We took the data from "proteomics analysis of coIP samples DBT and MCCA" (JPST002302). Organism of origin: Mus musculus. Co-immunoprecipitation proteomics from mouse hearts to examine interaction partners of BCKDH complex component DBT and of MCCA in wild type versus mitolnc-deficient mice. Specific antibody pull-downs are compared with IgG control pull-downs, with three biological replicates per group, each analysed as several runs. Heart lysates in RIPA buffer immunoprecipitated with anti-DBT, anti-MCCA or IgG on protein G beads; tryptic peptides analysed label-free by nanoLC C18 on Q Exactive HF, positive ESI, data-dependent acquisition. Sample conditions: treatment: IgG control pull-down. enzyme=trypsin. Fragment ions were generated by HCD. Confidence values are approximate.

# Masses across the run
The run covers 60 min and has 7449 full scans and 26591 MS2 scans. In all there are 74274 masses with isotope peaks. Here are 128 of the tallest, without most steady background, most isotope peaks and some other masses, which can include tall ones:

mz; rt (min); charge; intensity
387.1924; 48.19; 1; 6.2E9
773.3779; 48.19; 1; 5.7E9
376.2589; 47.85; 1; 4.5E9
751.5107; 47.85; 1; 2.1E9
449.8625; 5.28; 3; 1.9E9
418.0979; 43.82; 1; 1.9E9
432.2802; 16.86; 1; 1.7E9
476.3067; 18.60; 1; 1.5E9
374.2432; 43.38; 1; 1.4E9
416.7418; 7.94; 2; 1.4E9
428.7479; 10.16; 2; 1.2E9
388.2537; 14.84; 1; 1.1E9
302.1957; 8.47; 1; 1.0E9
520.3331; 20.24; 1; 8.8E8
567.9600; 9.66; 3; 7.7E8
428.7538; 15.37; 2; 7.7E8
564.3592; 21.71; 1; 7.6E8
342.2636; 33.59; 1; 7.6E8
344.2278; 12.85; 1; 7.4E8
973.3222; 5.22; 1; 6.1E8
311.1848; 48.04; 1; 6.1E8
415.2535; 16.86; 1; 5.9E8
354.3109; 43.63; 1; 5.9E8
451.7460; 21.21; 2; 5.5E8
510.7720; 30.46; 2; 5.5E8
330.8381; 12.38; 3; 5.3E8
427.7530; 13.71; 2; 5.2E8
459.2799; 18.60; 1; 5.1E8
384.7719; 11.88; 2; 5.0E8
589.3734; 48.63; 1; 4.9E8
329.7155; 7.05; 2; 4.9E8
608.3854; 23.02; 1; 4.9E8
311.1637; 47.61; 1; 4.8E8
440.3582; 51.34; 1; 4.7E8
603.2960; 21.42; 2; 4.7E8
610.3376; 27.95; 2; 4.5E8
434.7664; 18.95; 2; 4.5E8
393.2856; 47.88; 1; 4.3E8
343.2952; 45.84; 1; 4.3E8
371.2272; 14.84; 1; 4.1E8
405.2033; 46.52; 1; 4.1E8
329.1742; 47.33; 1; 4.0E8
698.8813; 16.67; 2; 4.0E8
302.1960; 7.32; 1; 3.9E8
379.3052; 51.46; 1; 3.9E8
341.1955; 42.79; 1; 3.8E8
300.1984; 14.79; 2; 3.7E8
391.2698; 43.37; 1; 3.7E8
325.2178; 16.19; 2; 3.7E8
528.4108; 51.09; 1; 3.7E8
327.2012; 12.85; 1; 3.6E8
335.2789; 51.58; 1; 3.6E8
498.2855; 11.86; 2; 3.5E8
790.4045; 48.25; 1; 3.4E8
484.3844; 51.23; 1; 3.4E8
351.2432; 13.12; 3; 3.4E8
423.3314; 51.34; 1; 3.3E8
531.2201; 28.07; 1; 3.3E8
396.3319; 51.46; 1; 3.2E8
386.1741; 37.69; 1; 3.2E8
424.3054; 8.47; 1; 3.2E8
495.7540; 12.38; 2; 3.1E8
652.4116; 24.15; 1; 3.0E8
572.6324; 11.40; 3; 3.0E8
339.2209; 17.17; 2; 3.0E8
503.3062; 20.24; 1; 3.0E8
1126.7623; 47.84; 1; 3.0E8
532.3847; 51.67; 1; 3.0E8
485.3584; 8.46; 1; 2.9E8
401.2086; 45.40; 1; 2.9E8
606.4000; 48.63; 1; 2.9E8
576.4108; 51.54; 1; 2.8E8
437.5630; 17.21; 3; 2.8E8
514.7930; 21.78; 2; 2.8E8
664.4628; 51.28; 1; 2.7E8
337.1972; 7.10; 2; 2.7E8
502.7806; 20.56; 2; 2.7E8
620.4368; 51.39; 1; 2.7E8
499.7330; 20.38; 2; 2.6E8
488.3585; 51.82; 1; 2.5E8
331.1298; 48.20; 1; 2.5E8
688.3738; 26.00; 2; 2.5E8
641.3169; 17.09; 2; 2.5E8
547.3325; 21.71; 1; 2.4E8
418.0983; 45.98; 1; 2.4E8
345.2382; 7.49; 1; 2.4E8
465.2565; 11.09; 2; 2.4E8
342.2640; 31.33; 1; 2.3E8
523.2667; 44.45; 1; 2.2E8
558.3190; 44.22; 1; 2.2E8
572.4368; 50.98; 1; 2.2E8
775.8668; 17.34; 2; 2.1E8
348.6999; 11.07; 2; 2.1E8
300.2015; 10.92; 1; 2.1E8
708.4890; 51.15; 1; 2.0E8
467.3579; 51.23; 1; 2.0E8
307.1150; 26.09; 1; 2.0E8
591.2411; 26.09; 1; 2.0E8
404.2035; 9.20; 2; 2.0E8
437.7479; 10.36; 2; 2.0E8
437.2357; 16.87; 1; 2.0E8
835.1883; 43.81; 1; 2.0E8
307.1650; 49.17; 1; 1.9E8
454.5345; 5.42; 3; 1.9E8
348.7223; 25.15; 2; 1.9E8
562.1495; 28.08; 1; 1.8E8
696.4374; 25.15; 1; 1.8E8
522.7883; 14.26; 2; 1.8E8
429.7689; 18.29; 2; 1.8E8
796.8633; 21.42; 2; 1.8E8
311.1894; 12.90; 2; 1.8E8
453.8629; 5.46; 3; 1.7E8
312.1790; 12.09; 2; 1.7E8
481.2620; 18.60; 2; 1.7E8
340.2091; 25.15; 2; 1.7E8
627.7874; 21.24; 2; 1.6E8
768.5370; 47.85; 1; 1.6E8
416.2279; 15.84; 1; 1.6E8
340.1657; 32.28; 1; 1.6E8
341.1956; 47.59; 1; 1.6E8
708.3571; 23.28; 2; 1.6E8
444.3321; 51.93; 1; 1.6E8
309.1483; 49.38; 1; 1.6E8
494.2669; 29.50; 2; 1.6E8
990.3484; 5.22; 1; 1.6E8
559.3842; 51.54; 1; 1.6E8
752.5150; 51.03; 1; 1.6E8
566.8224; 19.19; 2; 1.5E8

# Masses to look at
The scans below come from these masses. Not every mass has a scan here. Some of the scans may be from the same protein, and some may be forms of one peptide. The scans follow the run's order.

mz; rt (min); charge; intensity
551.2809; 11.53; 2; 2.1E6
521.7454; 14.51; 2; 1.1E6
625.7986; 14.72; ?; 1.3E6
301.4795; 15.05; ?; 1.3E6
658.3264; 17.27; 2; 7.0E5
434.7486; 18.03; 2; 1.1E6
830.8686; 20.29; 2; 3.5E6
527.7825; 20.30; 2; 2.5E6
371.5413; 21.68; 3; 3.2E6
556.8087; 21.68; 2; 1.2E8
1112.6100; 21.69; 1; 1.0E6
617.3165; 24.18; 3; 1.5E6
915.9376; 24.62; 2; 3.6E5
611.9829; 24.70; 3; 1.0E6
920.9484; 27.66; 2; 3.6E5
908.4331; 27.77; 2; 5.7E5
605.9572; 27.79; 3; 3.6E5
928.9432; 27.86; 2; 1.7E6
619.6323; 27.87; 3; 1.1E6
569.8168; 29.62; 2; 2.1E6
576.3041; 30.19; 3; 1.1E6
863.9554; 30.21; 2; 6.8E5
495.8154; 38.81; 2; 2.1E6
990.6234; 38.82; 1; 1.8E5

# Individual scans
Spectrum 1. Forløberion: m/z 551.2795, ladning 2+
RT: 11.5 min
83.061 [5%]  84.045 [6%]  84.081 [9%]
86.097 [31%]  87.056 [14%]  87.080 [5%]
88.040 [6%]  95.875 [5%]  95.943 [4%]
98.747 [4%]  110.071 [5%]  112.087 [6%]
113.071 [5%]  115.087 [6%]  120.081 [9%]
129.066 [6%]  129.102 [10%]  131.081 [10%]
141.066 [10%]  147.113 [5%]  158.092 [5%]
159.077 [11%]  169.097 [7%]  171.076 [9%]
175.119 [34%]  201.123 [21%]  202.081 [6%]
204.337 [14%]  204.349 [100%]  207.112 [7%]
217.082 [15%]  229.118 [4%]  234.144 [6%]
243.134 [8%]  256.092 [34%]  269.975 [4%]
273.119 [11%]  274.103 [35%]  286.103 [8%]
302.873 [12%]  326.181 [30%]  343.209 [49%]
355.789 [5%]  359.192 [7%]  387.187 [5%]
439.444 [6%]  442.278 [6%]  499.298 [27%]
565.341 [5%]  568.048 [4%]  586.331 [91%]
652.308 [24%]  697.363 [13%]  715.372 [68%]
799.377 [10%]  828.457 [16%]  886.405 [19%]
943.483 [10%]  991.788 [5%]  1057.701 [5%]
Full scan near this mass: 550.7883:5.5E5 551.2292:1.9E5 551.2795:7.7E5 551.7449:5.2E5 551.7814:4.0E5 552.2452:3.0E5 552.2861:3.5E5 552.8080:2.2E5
Top candidate: ASN(+0.98)LESGVPAR, probability 99%
Source protein: a variant or close relative of MAb 31C6 light chain (LC, A0A0B6VQ20)
Annotation:
* 84.045 = E-H2O immonium
* 86.097 = L/I immonium
* 112.087 = R-NH3 immonium
* 131.081 = a2
* 141.066 = b2-H2O
* 158.092 = y1-NH3
* 159.077 = b2
* 169.097 = PA internal
* 175.119 = y1
* 201.123 = N(+0.98)L-CO internal
* 217.082 = ES internal
* 229.118 = N(+0.98)L internal
* 243.134 = LE internal
* 256.092 = b3-H2O
* 274.103 = b3
* 326.181 = y3-NH3
* 343.209 = y3
* 359.192 = a4
* 387.187 = b4
* 442.278 = y4
* 499.298 = y5
* 586.331 = y6
* 697.363 = y7-H2O
* 715.372 = y7
* 828.457 = y8
* 943.483 = y9

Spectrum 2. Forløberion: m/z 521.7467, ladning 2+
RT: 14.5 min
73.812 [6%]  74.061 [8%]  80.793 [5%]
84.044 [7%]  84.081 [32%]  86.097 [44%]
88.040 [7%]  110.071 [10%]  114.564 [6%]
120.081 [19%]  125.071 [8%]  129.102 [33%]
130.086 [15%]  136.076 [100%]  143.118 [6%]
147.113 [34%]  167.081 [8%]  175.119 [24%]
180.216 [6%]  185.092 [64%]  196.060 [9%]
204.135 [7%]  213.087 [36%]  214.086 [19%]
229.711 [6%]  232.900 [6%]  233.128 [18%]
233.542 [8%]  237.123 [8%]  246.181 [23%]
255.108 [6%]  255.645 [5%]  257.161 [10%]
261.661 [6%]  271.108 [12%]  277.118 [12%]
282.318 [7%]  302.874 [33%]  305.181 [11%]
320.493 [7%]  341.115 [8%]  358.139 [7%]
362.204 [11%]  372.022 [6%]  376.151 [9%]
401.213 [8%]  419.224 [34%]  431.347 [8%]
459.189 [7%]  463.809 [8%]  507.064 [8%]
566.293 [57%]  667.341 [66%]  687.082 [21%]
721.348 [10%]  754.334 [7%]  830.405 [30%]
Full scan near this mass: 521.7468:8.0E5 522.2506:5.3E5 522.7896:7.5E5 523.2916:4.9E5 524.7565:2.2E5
Top candidate: DPYTFGGGTK, probability 99%
Source protein: a variant or close relative of MAb 31C6 light chain (LC, A0A0B6VQ20)
Annotation:
* 74.061 = T immonium
* 84.081 = K-NH3 immonium
* 88.040 = a1
* 120.081 = F immonium
* 129.102 = y1-H2O
* 130.086 = y1-NH3
* 136.076 = Y immonium
* 147.113 = y1
* 185.092 = a2
* 213.087 = b2
* 305.181 = y3
* 358.139 = b3-H2O
* 362.204 = y4
* 376.151 = b3
* 401.213 = y5-H2O
* 419.224 = y5
* 459.189 = b4-H2O
* 566.293 = y6
* 667.341 = y7
* 830.405 = y8

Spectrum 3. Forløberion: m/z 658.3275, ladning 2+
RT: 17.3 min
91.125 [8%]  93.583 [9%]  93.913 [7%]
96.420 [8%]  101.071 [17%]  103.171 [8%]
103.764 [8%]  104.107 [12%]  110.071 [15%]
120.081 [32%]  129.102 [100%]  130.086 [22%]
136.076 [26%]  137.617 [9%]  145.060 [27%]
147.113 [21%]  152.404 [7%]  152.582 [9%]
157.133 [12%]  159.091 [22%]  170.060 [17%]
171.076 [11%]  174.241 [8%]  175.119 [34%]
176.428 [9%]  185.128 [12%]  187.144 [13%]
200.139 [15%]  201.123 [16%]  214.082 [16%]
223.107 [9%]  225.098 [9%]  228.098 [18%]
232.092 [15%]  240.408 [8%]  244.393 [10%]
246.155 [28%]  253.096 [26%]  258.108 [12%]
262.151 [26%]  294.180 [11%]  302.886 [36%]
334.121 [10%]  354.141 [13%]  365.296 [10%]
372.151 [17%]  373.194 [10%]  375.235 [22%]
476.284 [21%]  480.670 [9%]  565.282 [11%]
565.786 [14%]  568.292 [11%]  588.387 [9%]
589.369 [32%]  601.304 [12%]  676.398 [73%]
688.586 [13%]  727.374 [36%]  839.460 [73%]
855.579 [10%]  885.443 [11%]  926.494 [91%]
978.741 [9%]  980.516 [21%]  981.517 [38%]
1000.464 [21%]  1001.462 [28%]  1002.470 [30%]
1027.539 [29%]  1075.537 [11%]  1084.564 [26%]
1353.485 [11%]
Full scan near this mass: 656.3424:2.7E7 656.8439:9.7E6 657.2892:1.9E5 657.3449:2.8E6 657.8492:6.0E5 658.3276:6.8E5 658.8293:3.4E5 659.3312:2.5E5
Top candidate: SGSGTSYSLTISR, probability 99%
Source protein: a variant or close relative of MAb 31C6 light chain (LC, A0A0B6VQ20)
Annotation:
* 136.076 = Y immonium
* 145.060 = b2
* 175.119 = y1
* 214.082 = b3-H2O
* 232.092 = b3
* 262.151 = y2
* 372.151 = b5-H2O
* 375.235 = y3
* 476.284 = y4
* 589.369 = y5
* 676.398 = y6
* 839.460 = y7
* 926.494 = y8
* 1027.539 = y9
* 1084.564 = y10

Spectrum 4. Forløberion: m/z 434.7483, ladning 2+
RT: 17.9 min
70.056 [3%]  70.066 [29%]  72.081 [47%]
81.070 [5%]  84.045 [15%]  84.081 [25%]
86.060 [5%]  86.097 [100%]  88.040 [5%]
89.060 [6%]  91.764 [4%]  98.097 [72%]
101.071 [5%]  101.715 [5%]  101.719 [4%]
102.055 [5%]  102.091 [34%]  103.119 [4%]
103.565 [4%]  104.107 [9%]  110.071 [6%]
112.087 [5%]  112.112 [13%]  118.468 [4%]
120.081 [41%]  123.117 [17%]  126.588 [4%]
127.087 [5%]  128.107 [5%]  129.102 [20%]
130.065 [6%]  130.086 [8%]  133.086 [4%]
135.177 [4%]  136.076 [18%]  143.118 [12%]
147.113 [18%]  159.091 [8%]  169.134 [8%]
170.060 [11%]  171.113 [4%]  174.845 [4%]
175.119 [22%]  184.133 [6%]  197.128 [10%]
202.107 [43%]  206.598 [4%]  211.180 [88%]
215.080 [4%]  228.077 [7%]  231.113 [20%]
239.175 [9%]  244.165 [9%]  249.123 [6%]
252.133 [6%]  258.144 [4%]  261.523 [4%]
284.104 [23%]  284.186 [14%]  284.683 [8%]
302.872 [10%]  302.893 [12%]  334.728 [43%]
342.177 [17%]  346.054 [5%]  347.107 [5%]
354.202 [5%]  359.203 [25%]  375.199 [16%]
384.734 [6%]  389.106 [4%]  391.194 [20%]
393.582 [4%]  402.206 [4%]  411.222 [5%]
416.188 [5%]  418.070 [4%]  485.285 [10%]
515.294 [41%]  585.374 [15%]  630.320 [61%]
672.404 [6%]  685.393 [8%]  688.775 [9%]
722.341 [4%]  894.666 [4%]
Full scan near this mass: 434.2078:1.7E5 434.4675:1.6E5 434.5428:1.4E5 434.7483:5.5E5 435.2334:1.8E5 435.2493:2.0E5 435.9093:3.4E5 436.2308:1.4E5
Top candidate: (+26.02)-LVDGVPSR, probability 90%
Source protein: a variant or close relative of MAb 31C6 light chain (LC, A0A0B6VQ20)
Annotation:
* 70.066 = P immonium
* 72.081 = V immonium
* 86.097 = L/I immonium
* 88.040 = D immonium
* 112.087 = R-NH3 immonium
* 112.112 = a1
* 175.119 = y1
* 211.180 = a2
* 239.175 = b2
* 342.177 = y3-NH3
* 354.202 = b3
* 359.203 = y3
* 411.222 = b4
* 515.294 = y5
* 630.320 = y6

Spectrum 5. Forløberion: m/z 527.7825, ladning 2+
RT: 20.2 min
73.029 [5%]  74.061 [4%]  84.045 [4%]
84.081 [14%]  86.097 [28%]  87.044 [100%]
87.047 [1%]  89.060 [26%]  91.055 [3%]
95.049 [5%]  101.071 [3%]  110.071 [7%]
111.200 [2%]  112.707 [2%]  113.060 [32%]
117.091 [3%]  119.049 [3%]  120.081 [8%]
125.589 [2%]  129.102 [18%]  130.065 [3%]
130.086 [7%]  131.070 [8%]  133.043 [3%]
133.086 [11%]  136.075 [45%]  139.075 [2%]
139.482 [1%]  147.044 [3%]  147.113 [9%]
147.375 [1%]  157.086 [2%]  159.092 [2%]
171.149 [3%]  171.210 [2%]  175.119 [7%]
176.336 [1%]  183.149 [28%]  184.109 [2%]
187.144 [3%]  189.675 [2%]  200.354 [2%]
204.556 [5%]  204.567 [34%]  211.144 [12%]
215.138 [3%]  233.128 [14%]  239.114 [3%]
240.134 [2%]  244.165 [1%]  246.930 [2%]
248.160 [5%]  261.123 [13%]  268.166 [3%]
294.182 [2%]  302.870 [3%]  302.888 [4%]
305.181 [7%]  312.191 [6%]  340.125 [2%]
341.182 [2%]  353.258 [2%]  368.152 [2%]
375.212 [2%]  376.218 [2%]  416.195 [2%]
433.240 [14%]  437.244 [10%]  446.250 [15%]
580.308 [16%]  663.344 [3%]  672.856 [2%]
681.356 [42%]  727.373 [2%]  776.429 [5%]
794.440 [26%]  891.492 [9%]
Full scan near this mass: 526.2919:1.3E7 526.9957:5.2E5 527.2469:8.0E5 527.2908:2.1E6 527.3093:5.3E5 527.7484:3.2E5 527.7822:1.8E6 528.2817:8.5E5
Top candidate: YPLTFGAGTK, probability 99%
Source protein: a variant or close relative of MAb 31C6 light chain (LC, A0A0B6VQ20)
Annotation:
* 74.061 = T immonium
* 84.081 = K-NH3 immonium
* 86.097 = L/I immonium
* 120.081 = F immonium
* 129.102 = y1-H2O
* 130.086 = y1-NH3
* 136.075 = Y immonium
* 147.113 = y1
* 183.149 = PL-CO internal
* 187.144 = LT-CO internal
* 211.144 = PL internal
* 215.138 = LT internal
* 233.128 = a2
* 248.160 = y2
* 261.123 = b2
* 294.182 = PLT-H2O internal
* 305.181 = y3
* 312.191 = PLT internal
* 341.182 = y7²⁺
* 376.218 = y4
* 433.240 = y5
* 437.244 = y9-H2O²⁺
* 446.250 = y9²⁺
* 580.308 = y6
* 663.344 = y7-H2O
* 681.356 = y7
* 776.429 = y8-H2O
* 794.440 = y8
* 891.492 = y9

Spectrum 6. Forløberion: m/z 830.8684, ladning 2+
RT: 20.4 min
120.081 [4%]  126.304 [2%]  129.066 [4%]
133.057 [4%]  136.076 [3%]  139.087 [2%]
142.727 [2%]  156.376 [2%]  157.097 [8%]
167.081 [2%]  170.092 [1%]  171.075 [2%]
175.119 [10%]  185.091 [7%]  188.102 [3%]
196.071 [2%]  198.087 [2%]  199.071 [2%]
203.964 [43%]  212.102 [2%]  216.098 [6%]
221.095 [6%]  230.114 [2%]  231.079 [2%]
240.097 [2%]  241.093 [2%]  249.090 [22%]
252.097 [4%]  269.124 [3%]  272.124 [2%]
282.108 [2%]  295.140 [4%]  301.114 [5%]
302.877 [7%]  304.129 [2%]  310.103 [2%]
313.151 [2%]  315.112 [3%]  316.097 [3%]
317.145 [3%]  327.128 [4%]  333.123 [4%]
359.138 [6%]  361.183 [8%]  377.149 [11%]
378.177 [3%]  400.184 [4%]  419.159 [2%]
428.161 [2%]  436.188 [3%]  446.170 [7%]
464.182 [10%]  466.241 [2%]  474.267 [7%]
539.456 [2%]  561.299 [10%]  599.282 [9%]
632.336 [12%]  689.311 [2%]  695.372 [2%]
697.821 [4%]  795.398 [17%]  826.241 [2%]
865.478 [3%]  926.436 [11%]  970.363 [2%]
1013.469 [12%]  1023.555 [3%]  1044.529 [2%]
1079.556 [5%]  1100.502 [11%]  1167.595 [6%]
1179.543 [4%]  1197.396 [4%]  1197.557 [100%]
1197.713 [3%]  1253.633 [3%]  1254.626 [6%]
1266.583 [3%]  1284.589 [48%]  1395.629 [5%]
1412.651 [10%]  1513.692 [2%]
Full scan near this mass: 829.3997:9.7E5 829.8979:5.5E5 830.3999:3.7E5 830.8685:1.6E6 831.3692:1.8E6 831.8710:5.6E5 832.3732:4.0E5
Top candidate: M(+15.99)TQSPSSMYASLGER, probability 99%
Source protein: a variant or close relative of MAb 31C6 light chain (LC, A0A0B6VQ20)
Annotation:
* 136.076 = Y immonium
* 175.119 = y1
* 185.091 = b2-CH4SO
* 188.102 = QS-CO internal
* 198.087 = QS-H2O internal
* 212.102 = TQ-H2O internal
* 216.098 = QS internal
* 221.095 = a2
* 230.114 = TQ internal
* 231.079 = b2-H2O
* 249.090 = b2
* 272.124 = SPS internal
* 313.151 = b3-CH4SO
* 317.145 = TQS internal
* 359.138 = b3-H2O
* 361.183 = y3
* 377.149 = b3
* 400.184 = b4-CH4SO
* 436.188 = a4
* 446.170 = b4-H2O
* 464.182 = b4
* 474.267 = y4
* 561.299 = y5
* 599.282 = y11²⁺
* 632.336 = y6
* 697.821 = y13-H2O²⁺
* 795.398 = y7
* 926.436 = y8
* 1013.469 = y9
* 1100.502 = y10
* 1179.543 = y11-H2O
* 1197.557 = y11
* 1266.583 = y12-H2O
* 1284.589 = y12
* 1395.629 = y13-NH3
* 1412.651 = y13
* 1513.692 = y14

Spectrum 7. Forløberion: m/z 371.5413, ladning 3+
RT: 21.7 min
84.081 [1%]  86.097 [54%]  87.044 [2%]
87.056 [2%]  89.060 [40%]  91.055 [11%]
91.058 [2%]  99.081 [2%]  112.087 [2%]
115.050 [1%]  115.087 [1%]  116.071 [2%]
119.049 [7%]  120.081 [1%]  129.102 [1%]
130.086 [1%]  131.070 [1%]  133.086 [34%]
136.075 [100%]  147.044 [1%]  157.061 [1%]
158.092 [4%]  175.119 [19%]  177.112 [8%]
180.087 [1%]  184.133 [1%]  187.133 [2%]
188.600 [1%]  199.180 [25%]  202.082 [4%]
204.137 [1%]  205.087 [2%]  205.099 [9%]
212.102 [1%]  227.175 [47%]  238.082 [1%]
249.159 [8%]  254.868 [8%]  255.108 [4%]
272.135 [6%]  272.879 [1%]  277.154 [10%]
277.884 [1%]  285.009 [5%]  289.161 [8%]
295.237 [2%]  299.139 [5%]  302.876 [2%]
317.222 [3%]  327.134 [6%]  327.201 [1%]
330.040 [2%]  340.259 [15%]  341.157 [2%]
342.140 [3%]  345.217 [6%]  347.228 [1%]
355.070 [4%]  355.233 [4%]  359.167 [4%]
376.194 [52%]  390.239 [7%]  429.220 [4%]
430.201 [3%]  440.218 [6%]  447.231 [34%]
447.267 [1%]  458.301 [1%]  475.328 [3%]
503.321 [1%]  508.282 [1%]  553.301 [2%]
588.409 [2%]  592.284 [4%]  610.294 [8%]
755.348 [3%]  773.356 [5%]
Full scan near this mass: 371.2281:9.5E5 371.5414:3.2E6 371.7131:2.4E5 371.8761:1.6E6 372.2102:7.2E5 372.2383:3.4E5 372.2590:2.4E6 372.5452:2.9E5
Top candidate: LLIYYASNR, probability 99%
Source protein: a variant or close relative of MAb 31C6 light chain (LC, A0A0B6VQ20)
Annotation:
* 86.097 = L/I immonium
* 87.056 = N immonium
* 112.087 = R-NH3 immonium
* 136.075 = Y immonium
* 158.092 = y1-NH3
* 175.119 = y1
* 180.087 = y3-NH3²⁺
* 188.600 = y3²⁺
* 199.180 = a2
* 202.082 = SN internal
* 227.175 = b2
* 249.159 = IY-CO internal
* 272.135 = y2-NH3
* 277.154 = IY internal
* 289.161 = y2
* 299.139 = YY-CO internal
* 327.134 = YY internal
* 340.259 = b3
* 359.167 = y3-NH3
* 376.194 = y3
* 390.239 = LIY internal
* 429.220 = y4-H2O
* 430.201 = y4-NH3
* 440.218 = IYY internal
* 447.231 = y4
* 475.328 = a4
* 503.321 = b4
* 553.301 = LIYY internal
* 592.284 = y5-H2O
* 610.294 = y5
* 755.348 = y6-H2O
* 773.356 = y6

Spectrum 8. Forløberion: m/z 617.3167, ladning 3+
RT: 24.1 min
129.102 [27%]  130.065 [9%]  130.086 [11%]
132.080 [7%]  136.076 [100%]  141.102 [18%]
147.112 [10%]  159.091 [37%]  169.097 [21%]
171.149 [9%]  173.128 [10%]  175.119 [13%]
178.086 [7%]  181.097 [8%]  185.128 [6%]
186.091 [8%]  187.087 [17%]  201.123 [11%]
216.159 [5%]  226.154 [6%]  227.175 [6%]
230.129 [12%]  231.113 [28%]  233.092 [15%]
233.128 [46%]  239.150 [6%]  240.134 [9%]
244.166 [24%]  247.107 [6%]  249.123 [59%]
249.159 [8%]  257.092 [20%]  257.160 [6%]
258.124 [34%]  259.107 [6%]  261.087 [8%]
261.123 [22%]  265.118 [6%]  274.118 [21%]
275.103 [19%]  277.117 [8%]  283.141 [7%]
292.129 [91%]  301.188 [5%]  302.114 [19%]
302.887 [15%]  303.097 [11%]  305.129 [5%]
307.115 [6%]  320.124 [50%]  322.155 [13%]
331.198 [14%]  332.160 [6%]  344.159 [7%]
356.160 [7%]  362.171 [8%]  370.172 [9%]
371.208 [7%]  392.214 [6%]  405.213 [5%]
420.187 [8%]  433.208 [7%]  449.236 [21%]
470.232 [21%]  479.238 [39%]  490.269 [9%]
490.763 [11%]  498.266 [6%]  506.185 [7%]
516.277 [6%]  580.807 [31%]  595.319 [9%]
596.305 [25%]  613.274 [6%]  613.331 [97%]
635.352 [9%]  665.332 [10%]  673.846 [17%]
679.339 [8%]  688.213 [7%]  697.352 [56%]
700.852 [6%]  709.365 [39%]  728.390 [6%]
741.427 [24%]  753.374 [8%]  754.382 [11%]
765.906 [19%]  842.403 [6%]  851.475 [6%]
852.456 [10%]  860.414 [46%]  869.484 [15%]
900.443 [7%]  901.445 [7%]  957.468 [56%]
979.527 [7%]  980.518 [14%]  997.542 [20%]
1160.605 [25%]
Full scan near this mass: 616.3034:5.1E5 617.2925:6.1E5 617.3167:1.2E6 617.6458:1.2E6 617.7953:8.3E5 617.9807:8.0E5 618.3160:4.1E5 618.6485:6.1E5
Top candidate: (+42.01)-NYLAWYQQKPGQSPK, probability 70%
Source protein: a variant or close relative of MAb 31C6 light chain (LC, A0A0B6VQ20), if the peptide is right
Annotation:
* 129.102 = y1-H2O
* 130.086 = y1-NH3
* 136.076 = Y immonium
* 147.112 = y1
* 159.091 = W immonium
* 185.128 = LA internal
* 226.154 = y2-H2O
* 230.129 = y4²⁺
* 244.166 = y2
* 257.160 = QK internal
* 258.124 = AW internal
* 283.141 = PGQ internal
* 292.129 = a2
* 302.114 = b2-H2O
* 303.097 = b2-NH3
* 320.124 = b2
* 331.198 = y3
* 370.172 = PGQS internal
* 371.208 = LAW internal
* 405.213 = a3
* 420.187 = YQQ internal
* 433.208 = b3
* 490.269 = y9-H2O²⁺
* 490.763 = y9-NH3²⁺
* 498.266 = y5-H2O
* 516.277 = y5
* 580.807 = y10²⁺
* 595.319 = y6-H2O
* 596.305 = y6-NH3
* 613.331 = y6
* 665.332 = y11-NH3²⁺
* 673.846 = y11²⁺
* 700.852 = y12-NH3²⁺
* 709.365 = y12²⁺
* 741.427 = y7
* 765.906 = y13²⁺
* 851.475 = y8-H2O
* 852.456 = y8-NH3
* 869.484 = y8
* 979.527 = y9-H2O
* 980.518 = y9-NH3
* 997.542 = y9
* 1160.605 = y10

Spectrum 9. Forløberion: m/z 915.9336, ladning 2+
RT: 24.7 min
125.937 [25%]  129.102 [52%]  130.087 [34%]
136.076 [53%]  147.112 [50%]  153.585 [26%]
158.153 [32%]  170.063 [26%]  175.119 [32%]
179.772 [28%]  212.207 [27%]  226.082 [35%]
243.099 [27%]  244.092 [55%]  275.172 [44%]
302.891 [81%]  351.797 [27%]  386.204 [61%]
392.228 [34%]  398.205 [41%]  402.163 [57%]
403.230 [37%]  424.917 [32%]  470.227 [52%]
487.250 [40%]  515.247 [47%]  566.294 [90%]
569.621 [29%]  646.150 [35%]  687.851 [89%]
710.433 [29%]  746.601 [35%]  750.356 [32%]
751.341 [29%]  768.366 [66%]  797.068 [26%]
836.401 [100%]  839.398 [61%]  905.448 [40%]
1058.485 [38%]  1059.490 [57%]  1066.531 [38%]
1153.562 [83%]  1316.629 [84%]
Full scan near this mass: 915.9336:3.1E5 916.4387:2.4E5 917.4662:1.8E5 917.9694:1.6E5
Top candidate: ASENIYSNLAW(+15.99)YQQK, probability 90%
Source protein: a variant or close relative of MAb 31C6 light chain (LC, A0A0B6VQ20)
Annotation:
* 129.102 = y1-H2O
* 130.087 = y1-NH3
* 136.076 = Y immonium
* 147.112 = y1
* 226.082 = EN-H2O internal
* 244.092 = EN internal
* 275.172 = y2
* 386.204 = y3-NH3
* 402.163 = b4
* 403.230 = y3
* 487.250 = a5
* 515.247 = b5
* 566.294 = y4
* 751.341 = y5-NH3
* 768.366 = y5
* 839.398 = y6
* 1066.531 = y8
* 1153.562 = y9
* 1316.629 = y10

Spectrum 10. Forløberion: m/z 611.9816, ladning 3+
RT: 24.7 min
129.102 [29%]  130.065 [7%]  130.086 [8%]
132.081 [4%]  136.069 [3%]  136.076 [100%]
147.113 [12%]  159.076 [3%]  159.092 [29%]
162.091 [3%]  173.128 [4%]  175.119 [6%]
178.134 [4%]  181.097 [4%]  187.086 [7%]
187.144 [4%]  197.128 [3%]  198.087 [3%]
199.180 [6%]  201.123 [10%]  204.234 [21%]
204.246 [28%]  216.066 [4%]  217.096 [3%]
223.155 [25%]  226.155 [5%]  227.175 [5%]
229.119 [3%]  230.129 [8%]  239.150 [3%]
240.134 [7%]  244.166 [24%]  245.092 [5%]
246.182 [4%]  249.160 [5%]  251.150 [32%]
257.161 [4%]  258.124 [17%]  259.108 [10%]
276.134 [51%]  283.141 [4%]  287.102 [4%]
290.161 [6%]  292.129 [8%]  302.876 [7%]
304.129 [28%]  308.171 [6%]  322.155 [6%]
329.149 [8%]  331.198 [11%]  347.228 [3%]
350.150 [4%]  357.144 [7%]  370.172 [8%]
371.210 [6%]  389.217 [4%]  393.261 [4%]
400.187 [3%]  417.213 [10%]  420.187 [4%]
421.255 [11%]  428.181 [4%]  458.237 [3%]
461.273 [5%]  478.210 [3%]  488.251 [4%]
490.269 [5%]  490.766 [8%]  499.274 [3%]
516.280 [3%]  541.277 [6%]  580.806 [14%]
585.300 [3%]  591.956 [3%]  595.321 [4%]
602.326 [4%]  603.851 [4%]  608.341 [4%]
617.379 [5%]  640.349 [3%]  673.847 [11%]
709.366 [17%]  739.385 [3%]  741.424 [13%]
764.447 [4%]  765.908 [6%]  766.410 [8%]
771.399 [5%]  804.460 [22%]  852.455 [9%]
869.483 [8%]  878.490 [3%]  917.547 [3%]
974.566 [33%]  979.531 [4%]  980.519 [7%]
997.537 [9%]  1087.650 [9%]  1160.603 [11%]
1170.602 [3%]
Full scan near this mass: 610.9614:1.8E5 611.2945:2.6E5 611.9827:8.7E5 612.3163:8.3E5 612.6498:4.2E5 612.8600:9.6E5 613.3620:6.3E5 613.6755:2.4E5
Top candidate: (+26.02)-NYLAWYQQKPGQSPK, probability 80%
Source protein: a variant or close relative of MAb 31C6 light chain (LC, A0A0B6VQ20), if the peptide is right
Annotation:
* 129.102 = y1-H2O
* 130.086 = y1-NH3
* 136.076 = Y immonium
* 147.113 = y1
* 159.092 = W immonium
* 226.155 = y2-H2O
* 230.129 = y4²⁺
* 244.166 = y2
* 257.161 = QK internal
* 258.124 = AW internal
* 276.134 = a2
* 283.141 = PGQ internal
* 287.102 = b2-NH3
* 292.129 = YQ internal
* 304.129 = b2
* 322.155 = WY-CO internal
* 331.198 = y3
* 350.150 = WY internal
* 370.172 = PGQS internal
* 371.210 = LAW internal
* 389.217 = a3
* 400.187 = b3-NH3
* 417.213 = b3
* 420.187 = YQQ internal
* 478.210 = WYQ internal
* 488.251 = b4
* 490.269 = y9-H2O²⁺
* 490.766 = y9-NH3²⁺
* 499.274 = y9²⁺
* 516.280 = y5
* 580.806 = y10²⁺
* 595.321 = y6-H2O
* 673.847 = y11²⁺
* 709.366 = y12²⁺
* 741.424 = y7
* 765.908 = y13²⁺
* 766.410 = y13²⁺ iso1
* 852.455 = y8-NH3
* 869.483 = y8
* 979.531 = y9-H2O
* 980.519 = y9-NH3
* 997.537 = y9
* 1160.603 = y10

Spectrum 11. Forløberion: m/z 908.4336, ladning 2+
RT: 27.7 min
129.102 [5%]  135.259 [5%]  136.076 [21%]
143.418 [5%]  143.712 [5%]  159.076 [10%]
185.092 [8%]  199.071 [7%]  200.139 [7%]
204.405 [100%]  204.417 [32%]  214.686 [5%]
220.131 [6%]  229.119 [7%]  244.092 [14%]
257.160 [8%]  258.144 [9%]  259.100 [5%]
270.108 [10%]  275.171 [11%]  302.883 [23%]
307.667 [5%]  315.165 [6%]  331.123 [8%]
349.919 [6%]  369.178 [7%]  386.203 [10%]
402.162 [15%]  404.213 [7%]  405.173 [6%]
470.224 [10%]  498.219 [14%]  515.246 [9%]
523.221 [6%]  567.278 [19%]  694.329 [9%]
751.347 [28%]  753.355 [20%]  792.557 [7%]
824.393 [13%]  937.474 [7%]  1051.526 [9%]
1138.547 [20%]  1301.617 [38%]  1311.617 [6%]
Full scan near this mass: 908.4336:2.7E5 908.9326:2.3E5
Compared with scan 9, this peptide measures about 15.00 Da lighter. Shared peaks include that scan's b4, b5 and y2. Shifted by that mass: scan 9's y5 to 753.355, y6 to 824.393, y8 to 1051.526, y9 to 1138.547, y10 to 1301.617.
Top candidate: ASENIYSNLAWYQ(+0.98)QK, probability 98%
Source protein: a variant or close relative of MAb 31C6 light chain (LC, A0A0B6VQ20)
Annotation:
* 129.102 = y1-H2O
* 136.076 = Y immonium
* 159.076 = b2
* 257.160 = y2-H2O
* 258.144 = y2-NH3
* 270.108 = b3-H2O
* 275.171 = y2
* 315.165 = SNL internal
* 331.123 = SEN internal
* 386.203 = y3-H2O
* 402.162 = b4
* 404.213 = y3
* 498.219 = b5-NH3
* 515.246 = b5
* 567.278 = y4
* 753.355 = y5
* 824.393 = y6
* 937.474 = y7
* 1051.526 = y8
* 1138.547 = y9
* 1301.617 = y10

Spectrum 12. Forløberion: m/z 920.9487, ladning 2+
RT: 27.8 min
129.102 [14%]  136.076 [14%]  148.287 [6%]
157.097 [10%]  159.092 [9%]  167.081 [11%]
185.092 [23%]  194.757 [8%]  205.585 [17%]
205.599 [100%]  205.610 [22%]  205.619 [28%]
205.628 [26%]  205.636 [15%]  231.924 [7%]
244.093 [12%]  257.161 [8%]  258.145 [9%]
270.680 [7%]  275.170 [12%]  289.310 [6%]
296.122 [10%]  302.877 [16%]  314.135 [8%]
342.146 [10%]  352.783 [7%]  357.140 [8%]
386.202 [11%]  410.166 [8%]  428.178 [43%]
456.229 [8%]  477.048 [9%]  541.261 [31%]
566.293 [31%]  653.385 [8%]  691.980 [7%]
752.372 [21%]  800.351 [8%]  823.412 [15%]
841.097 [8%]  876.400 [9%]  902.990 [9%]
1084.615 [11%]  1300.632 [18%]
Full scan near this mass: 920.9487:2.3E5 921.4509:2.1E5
Top candidate: (+26.02)-ASENIYSNLAWYQQK, probability 85%
Source protein: a variant or close relative of MAb 31C6 light chain (LC, A0A0B6VQ20)
Annotation:
* 129.102 = y1-H2O
* 136.076 = Y immonium
* 157.097 = a2
* 159.092 = W immonium
* 167.081 = b2-H2O
* 185.092 = b2
* 244.093 = EN internal
* 257.161 = y2-H2O
* 258.145 = y2-NH3
* 275.170 = y2
* 296.122 = b3-H2O
* 314.135 = b3
* 386.202 = y3-NH3
* 410.166 = b4-H2O
* 428.178 = b4
* 541.261 = b5
* 566.293 = y4
* 752.372 = y5
* 823.412 = y6
* 1300.632 = y10

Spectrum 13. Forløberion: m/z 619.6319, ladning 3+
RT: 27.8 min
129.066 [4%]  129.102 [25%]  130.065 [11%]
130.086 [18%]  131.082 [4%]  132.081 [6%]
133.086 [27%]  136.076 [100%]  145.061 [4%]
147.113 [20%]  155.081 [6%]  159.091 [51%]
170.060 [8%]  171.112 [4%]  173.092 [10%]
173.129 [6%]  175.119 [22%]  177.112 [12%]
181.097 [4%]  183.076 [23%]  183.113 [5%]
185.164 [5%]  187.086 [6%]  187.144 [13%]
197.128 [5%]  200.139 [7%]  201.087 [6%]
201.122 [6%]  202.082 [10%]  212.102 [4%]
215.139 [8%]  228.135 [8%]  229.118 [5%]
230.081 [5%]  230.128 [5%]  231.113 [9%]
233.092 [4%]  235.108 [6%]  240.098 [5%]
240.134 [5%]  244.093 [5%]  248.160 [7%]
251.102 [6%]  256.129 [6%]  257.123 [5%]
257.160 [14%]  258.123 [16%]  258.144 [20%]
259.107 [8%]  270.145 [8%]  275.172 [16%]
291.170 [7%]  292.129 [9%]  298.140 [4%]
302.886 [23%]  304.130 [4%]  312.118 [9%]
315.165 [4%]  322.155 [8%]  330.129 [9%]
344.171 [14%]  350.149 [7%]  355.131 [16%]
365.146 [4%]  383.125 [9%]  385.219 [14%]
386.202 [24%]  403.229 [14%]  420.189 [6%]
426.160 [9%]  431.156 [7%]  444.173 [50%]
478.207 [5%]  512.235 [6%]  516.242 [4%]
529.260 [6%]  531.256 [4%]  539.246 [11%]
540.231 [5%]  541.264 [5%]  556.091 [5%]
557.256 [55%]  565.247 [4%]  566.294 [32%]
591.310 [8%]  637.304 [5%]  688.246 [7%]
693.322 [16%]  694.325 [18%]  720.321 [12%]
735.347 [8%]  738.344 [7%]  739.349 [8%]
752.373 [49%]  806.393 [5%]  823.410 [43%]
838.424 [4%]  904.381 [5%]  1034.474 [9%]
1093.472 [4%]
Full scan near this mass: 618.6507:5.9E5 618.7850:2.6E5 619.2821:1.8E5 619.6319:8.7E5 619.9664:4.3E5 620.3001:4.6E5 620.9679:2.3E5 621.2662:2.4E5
Against scan 12, the neutral mass is about 15.99 Da heavier. Recurring here: that scan's y2, y4, y5 and y6. Shifted by that mass: that scan's b2 to 201.087, b3 to 330.129, b4 to 444.173, b5 to 557.256.
Top candidate: (+42.01)-ASENIYSNLAWYQQK, probability 85%
Source protein: a variant or close relative of MAb 31C6 light chain (LC, A0A0B6VQ20)
Annotation:
* 129.102 = y1-H2O
* 130.086 = y1-NH3
* 136.076 = Y immonium
* 147.113 = y1
* 159.091 = W immonium
* 173.092 = a2
* 183.076 = b2-H2O
* 200.139 = NI-CO internal
* 201.087 = b2
* 202.082 = SN internal
* 228.135 = NI internal
* 230.128 = AW-CO internal
* 233.092 = YS-H2O internal
* 244.093 = EN internal
* 251.102 = YS internal
* 257.123 = QQ internal
* 257.160 = y2-H2O
* 258.123 = AW internal
* 258.144 = y2-NH3
* 275.172 = y2
* 292.129 = YQ internal
* 312.118 = b3-H2O
* 315.165 = SNL internal
* 322.155 = WY-CO internal
* 330.129 = b3
* 350.149 = WY internal
* 365.146 = YSN internal
* 385.219 = y3-H2O
* 386.202 = y3-NH3
* 403.229 = y3
* 420.189 = YQQ internal
* 426.160 = b4-H2O
* 444.173 = b4
* 478.207 = WYQ internal
* 529.260 = a5
* 539.246 = b5-H2O
* 540.231 = b5-NH3
* 557.256 = b5
* 566.294 = y4
* 720.321 = b6
* 735.347 = y5-NH3
* 752.373 = y5
* 823.410 = y6
* 1034.474 = b9

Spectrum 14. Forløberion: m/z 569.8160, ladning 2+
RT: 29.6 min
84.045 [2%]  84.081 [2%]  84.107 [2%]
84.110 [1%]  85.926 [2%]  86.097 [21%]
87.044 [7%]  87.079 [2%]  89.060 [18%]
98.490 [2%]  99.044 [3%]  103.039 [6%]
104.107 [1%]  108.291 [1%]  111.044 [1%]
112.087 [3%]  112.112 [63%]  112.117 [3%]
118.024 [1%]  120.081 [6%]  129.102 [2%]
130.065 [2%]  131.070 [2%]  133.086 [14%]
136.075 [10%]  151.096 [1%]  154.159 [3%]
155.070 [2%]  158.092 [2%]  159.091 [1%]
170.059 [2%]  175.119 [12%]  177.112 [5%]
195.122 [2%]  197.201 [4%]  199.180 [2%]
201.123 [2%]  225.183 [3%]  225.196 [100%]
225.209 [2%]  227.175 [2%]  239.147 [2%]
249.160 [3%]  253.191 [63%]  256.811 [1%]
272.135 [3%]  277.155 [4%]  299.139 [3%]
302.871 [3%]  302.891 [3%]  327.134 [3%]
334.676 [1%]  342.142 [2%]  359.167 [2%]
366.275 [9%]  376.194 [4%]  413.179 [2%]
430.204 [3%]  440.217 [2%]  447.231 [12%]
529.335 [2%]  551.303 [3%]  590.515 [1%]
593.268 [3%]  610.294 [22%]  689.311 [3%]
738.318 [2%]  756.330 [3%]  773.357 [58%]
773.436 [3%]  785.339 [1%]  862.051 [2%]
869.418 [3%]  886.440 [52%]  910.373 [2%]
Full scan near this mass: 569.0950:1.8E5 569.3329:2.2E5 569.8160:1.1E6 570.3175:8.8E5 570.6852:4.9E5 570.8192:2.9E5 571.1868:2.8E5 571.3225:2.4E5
Relative to scan 7, the neutral mass is about 26.02 Da heavier. The peaks in common include scan 7's y1, y3, y4, y5 and y6. Moved by the same mass: scan 7's b2 to 253.191, b3 to 366.275, b4 to 529.335.
Top candidate: (+26.02)-LLIYYASNR, probability 85%
Source protein: a variant or close relative of MAb 31C6 light chain (LC, A0A0B6VQ20)
Annotation:
* 86.097 = L/I immonium
* 112.087 = R-NH3 immonium
* 112.112 = a1
* 136.075 = Y immonium
* 158.092 = y1-NH3
* 175.119 = y1
* 199.180 = LI-CO internal
* 225.196 = a2
* 227.175 = LI internal
* 249.160 = IY-CO internal
* 253.191 = b2
* 272.135 = y2-NH3
* 277.155 = IY internal
* 299.139 = YY-CO internal
* 327.134 = YY internal
* 359.167 = y3-NH3
* 366.275 = b3
* 376.194 = y3
* 430.204 = y4-NH3
* 440.217 = IYY internal
* 447.231 = y4
* 529.335 = b4
* 593.268 = y5-NH3
* 610.294 = y5
* 756.330 = y6-NH3
* 773.357 = y6
* 869.418 = y7-NH3
* 886.440 = y7

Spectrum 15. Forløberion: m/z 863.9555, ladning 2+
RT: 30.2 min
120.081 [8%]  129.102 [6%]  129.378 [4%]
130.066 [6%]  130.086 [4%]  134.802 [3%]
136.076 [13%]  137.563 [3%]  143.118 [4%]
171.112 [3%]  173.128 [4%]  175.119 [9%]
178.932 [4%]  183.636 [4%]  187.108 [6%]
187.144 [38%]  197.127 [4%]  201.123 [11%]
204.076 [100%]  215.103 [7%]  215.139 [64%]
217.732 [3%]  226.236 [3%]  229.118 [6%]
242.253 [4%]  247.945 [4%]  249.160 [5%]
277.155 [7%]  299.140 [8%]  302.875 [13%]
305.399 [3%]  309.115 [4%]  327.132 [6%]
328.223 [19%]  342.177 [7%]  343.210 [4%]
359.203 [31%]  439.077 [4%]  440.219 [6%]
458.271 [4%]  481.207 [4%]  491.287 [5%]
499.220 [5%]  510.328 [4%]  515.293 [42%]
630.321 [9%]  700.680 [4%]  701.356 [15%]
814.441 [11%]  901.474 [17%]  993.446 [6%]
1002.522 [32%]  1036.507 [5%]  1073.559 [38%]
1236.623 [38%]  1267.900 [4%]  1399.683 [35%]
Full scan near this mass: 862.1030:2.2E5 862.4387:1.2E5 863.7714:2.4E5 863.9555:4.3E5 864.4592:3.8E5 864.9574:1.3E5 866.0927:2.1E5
Top candidate: TLIYYATSLADGVPSR, probability 99%
Source protein: a variant or close relative of MAb 31C6 light chain (LC, A0A0B6VQ20)
Annotation:
* 136.076 = Y immonium
* 173.128 = SL-CO internal
* 175.119 = y1
* 187.144 = a2
* 197.127 = b2-H2O
* 201.123 = SL internal
* 215.139 = b2
* 249.160 = IY-CO internal
* 277.155 = IY internal
* 299.140 = YY-CO internal
* 327.132 = YY internal
* 328.223 = b3
* 342.177 = y3-NH3
* 359.203 = y3
* 440.219 = IYY internal
* 458.271 = y4
* 491.287 = b4
* 499.220 = YYAT internal
* 515.293 = y5
* 630.321 = y6
* 701.356 = y7
* 814.441 = y8
* 901.474 = y9
* 1002.522 = y10
* 1073.559 = y11
* 1236.623 = y12
* 1399.683 = y13

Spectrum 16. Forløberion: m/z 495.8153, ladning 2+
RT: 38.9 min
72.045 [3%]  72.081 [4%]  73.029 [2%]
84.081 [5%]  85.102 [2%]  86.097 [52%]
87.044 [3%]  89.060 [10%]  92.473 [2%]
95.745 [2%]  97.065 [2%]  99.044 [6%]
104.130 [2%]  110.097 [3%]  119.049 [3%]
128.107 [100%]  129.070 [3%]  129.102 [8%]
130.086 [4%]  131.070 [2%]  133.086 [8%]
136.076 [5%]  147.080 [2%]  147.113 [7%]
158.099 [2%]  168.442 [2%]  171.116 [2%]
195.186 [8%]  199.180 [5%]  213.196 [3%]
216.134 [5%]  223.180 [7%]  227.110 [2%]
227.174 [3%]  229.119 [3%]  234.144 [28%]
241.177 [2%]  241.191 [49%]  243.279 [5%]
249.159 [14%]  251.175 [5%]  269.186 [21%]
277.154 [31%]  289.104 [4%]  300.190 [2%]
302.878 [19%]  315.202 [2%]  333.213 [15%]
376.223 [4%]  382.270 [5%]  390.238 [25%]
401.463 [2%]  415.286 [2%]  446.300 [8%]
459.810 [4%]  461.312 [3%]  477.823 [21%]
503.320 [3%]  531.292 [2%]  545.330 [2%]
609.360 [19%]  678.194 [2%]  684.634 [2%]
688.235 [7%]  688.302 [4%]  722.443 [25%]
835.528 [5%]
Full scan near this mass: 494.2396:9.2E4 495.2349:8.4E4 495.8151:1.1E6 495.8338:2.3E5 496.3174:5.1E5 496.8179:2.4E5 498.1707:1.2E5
Top candidate: (+42.01)-LLIYLVSK, probability 90%
Source protein: a variant or close relative of MAb 31C6 light chain (LC, A0A0B6VQ20)
Annotation:
* 72.081 = V immonium
* 84.081 = K-NH3 immonium
* 86.097 = L/I immonium
* 128.107 = a1
* 129.102 = y1-H2O
* 130.086 = y1-NH3
* 136.076 = Y immonium
* 147.113 = y1
* 199.180 = LI-CO internal
* 216.134 = y2-H2O
* 227.174 = LI internal
* 234.144 = y2
* 241.191 = a2
* 249.159 = IY-CO internal
* 251.175 = b2-H2O
* 269.186 = b2
* 277.154 = IY internal
* 300.190 = LVS internal
* 315.202 = y3-H2O
* 333.213 = y3
* 376.223 = YLV internal
* 382.270 = b3
* 390.238 = LIY internal
* 446.300 = y4
* 503.320 = LIYL internal
* 545.330 = b4
* 609.360 = y5
* 722.443 = y6
* 835.528 = y7

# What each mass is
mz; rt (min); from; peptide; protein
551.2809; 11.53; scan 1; ASN(+0.98)LESGVPAR; a variant or close relative of MAb 31C6 light chain (A0A0B6VQ20)
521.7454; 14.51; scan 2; DPYTFGGGTK; a variant or close relative of MAb 31C6 light chain (A0A0B6VQ20)
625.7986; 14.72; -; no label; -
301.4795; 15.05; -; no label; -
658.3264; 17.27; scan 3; SGSGTSYSLTISR; a variant or close relative of MAb 31C6 light chain (A0A0B6VQ20)
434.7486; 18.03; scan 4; (+26.02)-LVDGVPSR; a variant or close relative of MAb 31C6 light chain (A0A0B6VQ20)
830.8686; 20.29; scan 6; M(+15.99)TQSPSSMYASLGER; a variant or close relative of MAb 31C6 light chain (A0A0B6VQ20)
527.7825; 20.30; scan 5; YPLTFGAGTK; a variant or close relative of MAb 31C6 light chain (A0A0B6VQ20)
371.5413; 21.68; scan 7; LLIYYASNR; a variant or close relative of MAb 31C6 light chain (A0A0B6VQ20)
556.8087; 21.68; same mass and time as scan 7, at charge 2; LLIYYASNR; a variant or close relative of MAb 31C6 light chain (A0A0B6VQ20)
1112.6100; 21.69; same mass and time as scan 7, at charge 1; LLIYYASNR; a variant or close relative of MAb 31C6 light chain (A0A0B6VQ20)
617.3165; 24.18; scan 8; (+42.01)-NYLAWYQQKPGQSPK (uncertain); a variant or close relative of MAb 31C6 light chain (A0A0B6VQ20), if the peptide is right
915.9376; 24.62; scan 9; ASENIYSNLAW(+15.99)YQQK; a variant or close relative of MAb 31C6 light chain (A0A0B6VQ20)
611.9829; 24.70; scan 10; (+26.02)-NYLAWYQQKPGQSPK (uncertain); a variant or close relative of MAb 31C6 light chain (A0A0B6VQ20), if the peptide is right
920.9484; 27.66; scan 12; (+26.02)-ASENIYSNLAWYQQK; a variant or close relative of MAb 31C6 light chain (A0A0B6VQ20)
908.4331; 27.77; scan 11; ASENIYSNLAWYQ(+0.98)QK; a variant or close relative of MAb 31C6 light chain (A0A0B6VQ20)
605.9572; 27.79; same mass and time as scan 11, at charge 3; ASENIYSNLAWYQ(+0.98)QK; a variant or close relative of MAb 31C6 light chain (A0A0B6VQ20)
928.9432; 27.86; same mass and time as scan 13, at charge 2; (+42.01)-ASENIYSNLAWYQQK; a variant or close relative of MAb 31C6 light chain (A0A0B6VQ20)
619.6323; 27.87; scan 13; (+42.01)-ASENIYSNLAWYQQK; a variant or close relative of MAb 31C6 light chain (A0A0B6VQ20)
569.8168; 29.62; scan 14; (+26.02)-LLIYYASNR; a variant or close relative of MAb 31C6 light chain (A0A0B6VQ20)
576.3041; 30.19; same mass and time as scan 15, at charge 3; TLIYYATSLADGVPSR; a variant or close relative of MAb 31C6 light chain (A0A0B6VQ20)
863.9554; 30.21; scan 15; TLIYYATSLADGVPSR; a variant or close relative of MAb 31C6 light chain (A0A0B6VQ20)
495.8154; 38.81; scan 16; (+42.01)-LLIYLVSK; a variant or close relative of MAb 31C6 light chain (A0A0B6VQ20)
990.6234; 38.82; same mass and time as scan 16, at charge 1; (+42.01)-LLIYLVSK; a variant or close relative of MAb 31C6 light chain (A0A0B6VQ20)

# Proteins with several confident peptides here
- Scans 1, 2, 3, 4, 5, 6, 7, 9, 11, 12, 13, 14, 15 and 16: 10 peptides of MAb 31C6 light chain (LC, A0A0B6VQ20) or of its close relatives. Scans 8 and 10 may belong here too.